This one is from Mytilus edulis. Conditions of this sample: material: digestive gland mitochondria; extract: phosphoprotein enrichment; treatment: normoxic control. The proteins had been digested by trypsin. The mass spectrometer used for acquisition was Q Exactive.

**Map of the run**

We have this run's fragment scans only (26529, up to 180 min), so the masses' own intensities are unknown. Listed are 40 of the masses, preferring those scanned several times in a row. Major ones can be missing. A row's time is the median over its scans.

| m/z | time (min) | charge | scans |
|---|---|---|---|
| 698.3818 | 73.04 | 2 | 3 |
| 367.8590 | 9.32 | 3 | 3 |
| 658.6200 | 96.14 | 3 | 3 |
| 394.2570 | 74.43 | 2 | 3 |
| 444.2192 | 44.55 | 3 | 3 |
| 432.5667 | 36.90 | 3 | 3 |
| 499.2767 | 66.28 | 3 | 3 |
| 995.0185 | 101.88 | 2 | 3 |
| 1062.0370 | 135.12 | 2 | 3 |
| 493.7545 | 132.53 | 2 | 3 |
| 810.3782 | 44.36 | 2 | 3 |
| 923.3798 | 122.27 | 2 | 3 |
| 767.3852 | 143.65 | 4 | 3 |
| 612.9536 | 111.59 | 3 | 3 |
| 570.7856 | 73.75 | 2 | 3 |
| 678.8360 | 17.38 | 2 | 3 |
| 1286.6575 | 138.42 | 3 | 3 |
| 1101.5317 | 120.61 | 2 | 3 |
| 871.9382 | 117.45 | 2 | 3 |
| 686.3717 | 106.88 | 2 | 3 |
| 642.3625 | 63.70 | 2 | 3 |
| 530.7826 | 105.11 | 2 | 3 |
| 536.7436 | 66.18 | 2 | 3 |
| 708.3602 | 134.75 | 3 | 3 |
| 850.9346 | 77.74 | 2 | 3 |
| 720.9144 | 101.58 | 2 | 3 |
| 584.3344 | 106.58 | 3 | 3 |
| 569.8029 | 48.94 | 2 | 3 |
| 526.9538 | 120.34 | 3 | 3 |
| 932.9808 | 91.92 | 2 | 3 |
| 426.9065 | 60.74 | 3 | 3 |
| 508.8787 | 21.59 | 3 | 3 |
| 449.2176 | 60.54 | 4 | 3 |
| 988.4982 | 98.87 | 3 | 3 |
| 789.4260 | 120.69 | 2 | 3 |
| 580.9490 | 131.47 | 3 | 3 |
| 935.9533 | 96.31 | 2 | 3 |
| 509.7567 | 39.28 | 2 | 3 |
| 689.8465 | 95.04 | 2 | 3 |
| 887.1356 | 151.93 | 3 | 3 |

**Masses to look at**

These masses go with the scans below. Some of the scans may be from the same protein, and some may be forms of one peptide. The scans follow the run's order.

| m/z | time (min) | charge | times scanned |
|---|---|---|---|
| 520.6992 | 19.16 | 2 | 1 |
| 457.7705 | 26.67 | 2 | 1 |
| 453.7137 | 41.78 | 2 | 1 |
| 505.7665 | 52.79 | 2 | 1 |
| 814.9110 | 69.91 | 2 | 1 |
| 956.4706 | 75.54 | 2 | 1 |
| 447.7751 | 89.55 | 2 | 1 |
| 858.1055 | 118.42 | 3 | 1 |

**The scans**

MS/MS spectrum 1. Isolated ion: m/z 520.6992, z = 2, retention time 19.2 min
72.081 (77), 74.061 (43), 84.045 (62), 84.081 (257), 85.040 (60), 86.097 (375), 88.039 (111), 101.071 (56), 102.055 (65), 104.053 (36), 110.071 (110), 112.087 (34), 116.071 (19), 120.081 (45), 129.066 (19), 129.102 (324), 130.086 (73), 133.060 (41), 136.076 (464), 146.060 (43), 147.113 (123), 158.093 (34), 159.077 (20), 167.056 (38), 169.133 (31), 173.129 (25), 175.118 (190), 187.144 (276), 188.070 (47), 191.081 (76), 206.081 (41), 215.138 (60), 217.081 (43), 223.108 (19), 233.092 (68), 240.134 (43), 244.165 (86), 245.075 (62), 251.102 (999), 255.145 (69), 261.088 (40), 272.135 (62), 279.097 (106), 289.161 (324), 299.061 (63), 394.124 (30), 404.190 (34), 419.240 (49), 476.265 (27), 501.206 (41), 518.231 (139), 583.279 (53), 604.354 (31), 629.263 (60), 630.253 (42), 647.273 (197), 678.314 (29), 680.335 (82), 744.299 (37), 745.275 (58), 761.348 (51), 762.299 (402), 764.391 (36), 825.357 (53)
Assignment: DYDENDNR
Posterior probability: 99%
Protein: PDPR (MEDL_41293, A0A8S3T426)
Peak identities: imm(E-H2O) (84.045), a1 (88.039), imm(E) (102.055), imm(R-NH3) (112.087), imm(Y) (136.076), y1-NH3 (158.093), y1 (175.118), int. DE-CO (217.081), int. DE (245.075), a2 (251.102), b2-H2O (261.088), y2-NH3 (272.135), b2 (279.097), y2 (289.161), b3 (394.124), y3 (404.190), y4-NH3 (501.206), y4 (518.231), y5-H2O (629.263), y5-NH3 (630.253), y5 (647.273), y6-NH3 (745.275), y6 (762.299)

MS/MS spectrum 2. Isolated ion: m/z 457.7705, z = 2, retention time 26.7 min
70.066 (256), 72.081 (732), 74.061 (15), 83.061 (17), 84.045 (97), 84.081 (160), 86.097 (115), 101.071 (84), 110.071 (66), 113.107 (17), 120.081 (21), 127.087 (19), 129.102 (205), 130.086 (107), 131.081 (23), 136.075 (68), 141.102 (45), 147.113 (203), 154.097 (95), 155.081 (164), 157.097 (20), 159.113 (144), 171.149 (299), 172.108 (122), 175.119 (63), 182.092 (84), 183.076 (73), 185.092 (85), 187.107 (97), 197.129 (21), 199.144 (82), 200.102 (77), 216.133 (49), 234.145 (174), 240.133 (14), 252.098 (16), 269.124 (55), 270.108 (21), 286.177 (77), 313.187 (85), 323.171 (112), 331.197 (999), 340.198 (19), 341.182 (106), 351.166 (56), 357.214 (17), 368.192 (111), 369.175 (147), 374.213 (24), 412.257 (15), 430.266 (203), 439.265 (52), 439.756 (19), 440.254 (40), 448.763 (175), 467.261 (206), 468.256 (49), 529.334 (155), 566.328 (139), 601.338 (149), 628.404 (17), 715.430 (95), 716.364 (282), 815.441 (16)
Assignment: QASVVVPSK
Posterior probability: 99%
Protein: Uncharacterized protein (MEDL_56639, A0A8S3UQH6)
Peak identities: imm(P) (70.066), imm(V) (72.081), imm(Q-NH3) (84.045), imm(K-NH3) (84.081), a1 (101.071), y1-H2O (129.102), y1-NH3 (130.086), y1 (147.113), int. PS-CO (157.097), int. SV-CO (159.113), int. VV-CO (171.149), a2 (172.108), b2-H2O (182.092), b2-NH3 (183.076), int. PS (185.092), int. SV (187.107), int. VP (197.129), int. VV (199.144), b2 (200.102), y2-H2O (216.133), y2 (234.145), b3-H2O (269.124), b3-NH3 (270.108), int. SVV (286.177), y3-H2O (313.187), y3 (331.197), int. ASVV (357.214), b4-H2O (368.192), b4-NH3 (369.175), y4-H2O (412.257), y4 (430.266), parent-H2O²⁺ (448.763), b5-H2O (467.261), y5 (529.334), b6-H2O (566.328), y6 (628.404), y7 (715.430)

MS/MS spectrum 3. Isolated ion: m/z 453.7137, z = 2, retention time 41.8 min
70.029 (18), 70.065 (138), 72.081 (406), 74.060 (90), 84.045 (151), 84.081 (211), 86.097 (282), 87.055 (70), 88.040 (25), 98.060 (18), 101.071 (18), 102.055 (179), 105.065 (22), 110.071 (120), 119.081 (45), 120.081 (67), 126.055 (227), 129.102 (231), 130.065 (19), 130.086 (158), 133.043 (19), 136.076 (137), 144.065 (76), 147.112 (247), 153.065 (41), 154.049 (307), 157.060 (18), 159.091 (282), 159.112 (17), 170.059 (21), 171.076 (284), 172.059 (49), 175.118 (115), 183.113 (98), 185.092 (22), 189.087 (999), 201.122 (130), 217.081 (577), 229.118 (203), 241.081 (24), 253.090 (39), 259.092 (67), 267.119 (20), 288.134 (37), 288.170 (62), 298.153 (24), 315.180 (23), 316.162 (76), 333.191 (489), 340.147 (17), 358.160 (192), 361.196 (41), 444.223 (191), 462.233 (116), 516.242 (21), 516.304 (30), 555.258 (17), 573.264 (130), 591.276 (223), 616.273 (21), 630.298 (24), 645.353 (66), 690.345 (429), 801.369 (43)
Assignment: SEVEEWK
Posterior probability: 99%
Protein: Uncharacterized protein (MEDL_56639, A0A8S3UQH6)
Peak identities: imm(V) (72.081), imm(E-H2O) (84.045), imm(K-NH3) (84.081), imm(E) (102.055), y1-H2O (129.102), y1-NH3 (130.086), y1 (147.112), imm(W) (159.091), a2 (189.087), int. EV-CO (201.122), b2 (217.081), int. EV (229.118), int. EE-H2O (241.081), int. EE (259.092), y2-H2O (315.180), y2-NH3 (316.162), y2 (333.191), int. EVE-H2O (340.147), int. EVE (358.160), y3-H2O (444.223), y3 (462.233), y4-H2O (573.264), y4 (591.276), y5 (690.345), y6-H2O (801.369)

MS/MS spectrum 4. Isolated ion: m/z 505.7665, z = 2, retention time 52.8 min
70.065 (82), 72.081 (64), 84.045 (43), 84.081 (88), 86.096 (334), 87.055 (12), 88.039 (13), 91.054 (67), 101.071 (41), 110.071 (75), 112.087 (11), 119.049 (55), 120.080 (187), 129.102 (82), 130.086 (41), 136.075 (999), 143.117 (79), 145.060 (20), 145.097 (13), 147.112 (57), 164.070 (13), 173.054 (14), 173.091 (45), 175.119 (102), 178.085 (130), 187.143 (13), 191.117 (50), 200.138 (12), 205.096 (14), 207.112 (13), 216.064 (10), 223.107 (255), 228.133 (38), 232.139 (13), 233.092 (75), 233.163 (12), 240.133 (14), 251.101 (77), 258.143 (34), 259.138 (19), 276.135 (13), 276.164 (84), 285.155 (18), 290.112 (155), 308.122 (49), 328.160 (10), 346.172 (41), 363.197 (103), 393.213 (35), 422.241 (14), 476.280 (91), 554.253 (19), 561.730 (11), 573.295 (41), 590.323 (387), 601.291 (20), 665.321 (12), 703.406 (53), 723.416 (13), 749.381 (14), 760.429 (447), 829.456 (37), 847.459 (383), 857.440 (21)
Assignment: YSGSTLGIGR
Posterior probability: 99%
Protein: Hemicentin-1-like (MEDL_21127, A0A8S3RBS9)
Peak identities: imm(L/I) (86.096), imm(R-NH3) (112.087), imm(Y) (136.075), int. SG (145.060), y1 (175.119), a2 (223.107), int. GIG (228.133), y2 (232.139), b2-H2O (233.092), b2 (251.101), b3-H2O (290.112), b3 (308.122), y7 (703.406), y8 (760.429), y9-H2O (829.456), y9 (847.459)

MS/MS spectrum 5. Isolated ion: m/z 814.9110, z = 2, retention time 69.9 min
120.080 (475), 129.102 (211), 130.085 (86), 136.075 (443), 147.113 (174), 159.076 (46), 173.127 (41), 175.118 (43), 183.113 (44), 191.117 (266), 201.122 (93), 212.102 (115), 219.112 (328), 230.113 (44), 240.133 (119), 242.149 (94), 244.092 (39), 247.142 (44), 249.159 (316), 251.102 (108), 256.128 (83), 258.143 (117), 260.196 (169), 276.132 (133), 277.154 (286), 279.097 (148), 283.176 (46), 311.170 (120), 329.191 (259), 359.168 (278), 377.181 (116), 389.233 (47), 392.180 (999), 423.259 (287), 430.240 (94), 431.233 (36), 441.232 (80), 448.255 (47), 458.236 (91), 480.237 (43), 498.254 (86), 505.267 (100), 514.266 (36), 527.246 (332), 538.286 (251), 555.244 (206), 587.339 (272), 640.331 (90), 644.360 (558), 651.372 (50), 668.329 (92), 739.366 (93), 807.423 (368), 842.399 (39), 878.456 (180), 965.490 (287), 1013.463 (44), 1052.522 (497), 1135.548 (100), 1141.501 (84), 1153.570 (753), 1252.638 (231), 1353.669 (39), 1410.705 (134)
Assignment: FAGTVTSSAYGPTLEK
Posterior probability: 99%
Protein: PDPR (MEDL_41293, A0A8S3T426)
Peak identities: imm(F) (120.080), y1-H2O (129.102), y1-NH3 (130.085), imm(Y) (136.075), y1 (147.113), int. GT (159.076), int. TV-CO (173.127), int. TV-H2O (183.113), a2 (191.117), int. TV (201.122), int. AGT-H2O (212.102), b2 (219.112), int. AGT (230.113), int. GPT (256.128), y2-H2O (258.143), b3 (276.132), b4-H2O (359.168), b4 (377.181), int. PTLE (441.232), b5-H2O (458.236), y5 (587.339), y6 (644.360), y7 (807.423), y8 (878.456), y9 (965.490), y10 (1052.522), y11 (1153.570), y12 (1252.638), b14 (1353.669), y14 (1410.705)

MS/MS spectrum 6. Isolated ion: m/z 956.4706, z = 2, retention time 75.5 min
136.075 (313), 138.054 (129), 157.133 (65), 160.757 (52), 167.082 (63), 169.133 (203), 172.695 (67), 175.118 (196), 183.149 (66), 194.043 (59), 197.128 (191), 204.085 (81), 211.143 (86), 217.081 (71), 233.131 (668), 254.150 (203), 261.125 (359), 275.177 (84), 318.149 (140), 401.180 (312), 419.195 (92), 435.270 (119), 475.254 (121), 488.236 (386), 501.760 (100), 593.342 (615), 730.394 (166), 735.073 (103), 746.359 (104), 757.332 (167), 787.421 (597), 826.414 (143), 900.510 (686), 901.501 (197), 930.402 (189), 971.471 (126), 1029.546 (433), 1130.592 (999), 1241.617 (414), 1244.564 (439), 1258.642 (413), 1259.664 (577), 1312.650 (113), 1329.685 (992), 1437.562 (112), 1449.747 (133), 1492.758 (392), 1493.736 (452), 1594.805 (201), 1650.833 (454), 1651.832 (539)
Assignment: M[+15.9949]IGTYAQTELGHGTFIR via the M+1 peak
Posterior probability: 99%
Protein: Acyl-coenzyme A oxidase (MEDL_63927, A0A8S3V3H2)
Peak identities: imm(Y) (136.075), y1 (175.118), b2-CH4SO (197.128), a2 (233.131), b3-CH4SO (254.150), b2 (261.125), b3 (318.149), b4-H2O (401.180), b4 (419.195), y3 (435.270), y5 (593.342), y6 (730.394), y7 (787.421), y8 (900.510), y9 (1029.546), y10 (1130.592), y11-NH3 (1241.617), y11 (1258.642), y12-NH3 (1312.650), y12 (1329.685), y13 (1492.758), y15 (1650.833), y15+i (1651.832)

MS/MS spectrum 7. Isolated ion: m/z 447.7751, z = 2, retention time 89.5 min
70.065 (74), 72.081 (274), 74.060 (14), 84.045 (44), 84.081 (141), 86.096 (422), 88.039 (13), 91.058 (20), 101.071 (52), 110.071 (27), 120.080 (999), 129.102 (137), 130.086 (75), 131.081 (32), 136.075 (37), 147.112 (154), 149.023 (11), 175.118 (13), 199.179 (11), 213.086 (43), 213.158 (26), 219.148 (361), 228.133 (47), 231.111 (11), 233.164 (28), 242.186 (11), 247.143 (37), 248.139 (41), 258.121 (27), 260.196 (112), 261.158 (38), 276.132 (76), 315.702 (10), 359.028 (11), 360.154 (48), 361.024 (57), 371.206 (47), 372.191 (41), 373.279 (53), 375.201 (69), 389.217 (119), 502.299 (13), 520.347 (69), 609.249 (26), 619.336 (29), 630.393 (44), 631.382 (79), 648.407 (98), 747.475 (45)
Assignment: FVQFLLK
Posterior probability: 99%
Protein: PDPR (MEDL_41293, A0A8S3T426)
Peak identities: imm(V) (72.081), imm(Q-NH3) (84.045), imm(K-NH3) (84.081), imm(L/I) (86.096), imm(Q) (101.071), imm(F) (120.080), y1-H2O (129.102), y1-NH3 (130.086), y1 (147.112), a2 (219.148), int. VQ (228.133), int. FL-CO (233.164), y2-H2O (242.186), b2 (247.143), int. QF-CO (248.139), y2 (260.196), int. FL (261.158), int. QF (276.132), y3 (373.279), b3 (375.201), int. QFL (389.217), int. QFLL (502.299), y4 (520.347), y5-NH3 (631.382), y5 (648.407), y6 (747.475)

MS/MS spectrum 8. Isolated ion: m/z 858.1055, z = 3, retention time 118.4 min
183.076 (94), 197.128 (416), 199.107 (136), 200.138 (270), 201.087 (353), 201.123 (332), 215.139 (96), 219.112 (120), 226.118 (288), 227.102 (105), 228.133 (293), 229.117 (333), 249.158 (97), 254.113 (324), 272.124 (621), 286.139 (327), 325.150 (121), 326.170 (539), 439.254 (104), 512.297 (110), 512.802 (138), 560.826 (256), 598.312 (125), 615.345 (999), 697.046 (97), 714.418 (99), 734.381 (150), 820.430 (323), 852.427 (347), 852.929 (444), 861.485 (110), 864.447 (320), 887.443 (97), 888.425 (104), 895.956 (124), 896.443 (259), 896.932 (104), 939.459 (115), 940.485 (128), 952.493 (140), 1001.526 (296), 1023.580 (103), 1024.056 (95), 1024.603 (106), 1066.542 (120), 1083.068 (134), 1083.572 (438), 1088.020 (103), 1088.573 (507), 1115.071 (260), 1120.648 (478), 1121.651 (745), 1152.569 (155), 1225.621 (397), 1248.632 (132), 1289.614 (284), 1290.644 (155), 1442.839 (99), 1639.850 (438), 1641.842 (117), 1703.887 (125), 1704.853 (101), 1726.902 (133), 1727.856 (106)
Assignment: EAAAPVELSPFGLHSGM[+15.9949]FVPTLER via the M+1 peak
Posterior probability: 99%
Protein: Acyl-coenzyme A oxidase (MEDL_63927, A0A8S3V3H2)
Peak identities: b2-H2O (183.076), b2 (201.087), b3-H2O (254.113), b3 (272.124), b4-H2O (325.150), int. PVE (326.170), int. PVEL (439.254), y5-NH3 (598.312), y5 (615.345), y6 (714.418), y15-CH4SO²⁺ (820.430), y15²⁺ (852.427), y15²⁺+i (852.929), y7 (861.485), y16-NH3²⁺ (887.443), y16²⁺ (895.956), y17²⁺ (952.493), y19²⁺ (1066.542), y20-CH4SO²⁺ (1083.068), y20-CH4SO²⁺+i (1083.572), y10-CH4SO (1088.573), y20²⁺ (1115.071), y10 (1152.569), y11 (1289.614), y15-CH4SO (1639.850), y15 (1703.887)

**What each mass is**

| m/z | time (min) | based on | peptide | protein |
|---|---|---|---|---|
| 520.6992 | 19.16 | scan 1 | DYDENDNR | PDPR (A0A8S3T426) |
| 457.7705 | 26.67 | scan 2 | QASVVVPSK | Uncharacterized protein (A0A8S3UQH6) |
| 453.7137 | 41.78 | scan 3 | SEVEEWK | Uncharacterized protein (A0A8S3UQH6) |
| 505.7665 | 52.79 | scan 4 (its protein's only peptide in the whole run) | YSGSTLGIGR | Hemicentin-1-like (A0A8S3RBS9) (rests on one peptide) |
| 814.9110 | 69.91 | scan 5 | FAGTVTSSAYGPTLEK | PDPR (A0A8S3T426) |
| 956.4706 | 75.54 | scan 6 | M[+15.9949]IGTYAQTELGHGTFIR via the M+1 peak | Acyl-coenzyme A oxidase (A0A8S3V3H2) |
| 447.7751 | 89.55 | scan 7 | FVQFLLK | PDPR (A0A8S3T426) |
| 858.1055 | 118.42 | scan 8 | EAAAPVELSPFGLHSGM[+15.9949]FVPTLER via the M+1 peak | Acyl-coenzyme A oxidase (A0A8S3V3H2) |

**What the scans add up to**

- Scans 1, 5 and 7: 3 peptides of PDPR (MEDL_41293, A0A8S3T426). These scans cover residues 436-442, 464-479 and 488-495 of its 547 residues.
- Scans 2 and 3: 2 peptides of Uncharacterized protein (MEDL_56639, A0A8S3UQH6). These scans cover residues 172-178 and 183-191 of its 794 residues.
- Scans 6 and 8: 2 peptides of Acyl-coenzyme A oxidase (MEDL_63927, A0A8S3V3H2). These scans cover residues 95-118 and 137-153 of its 640 residues.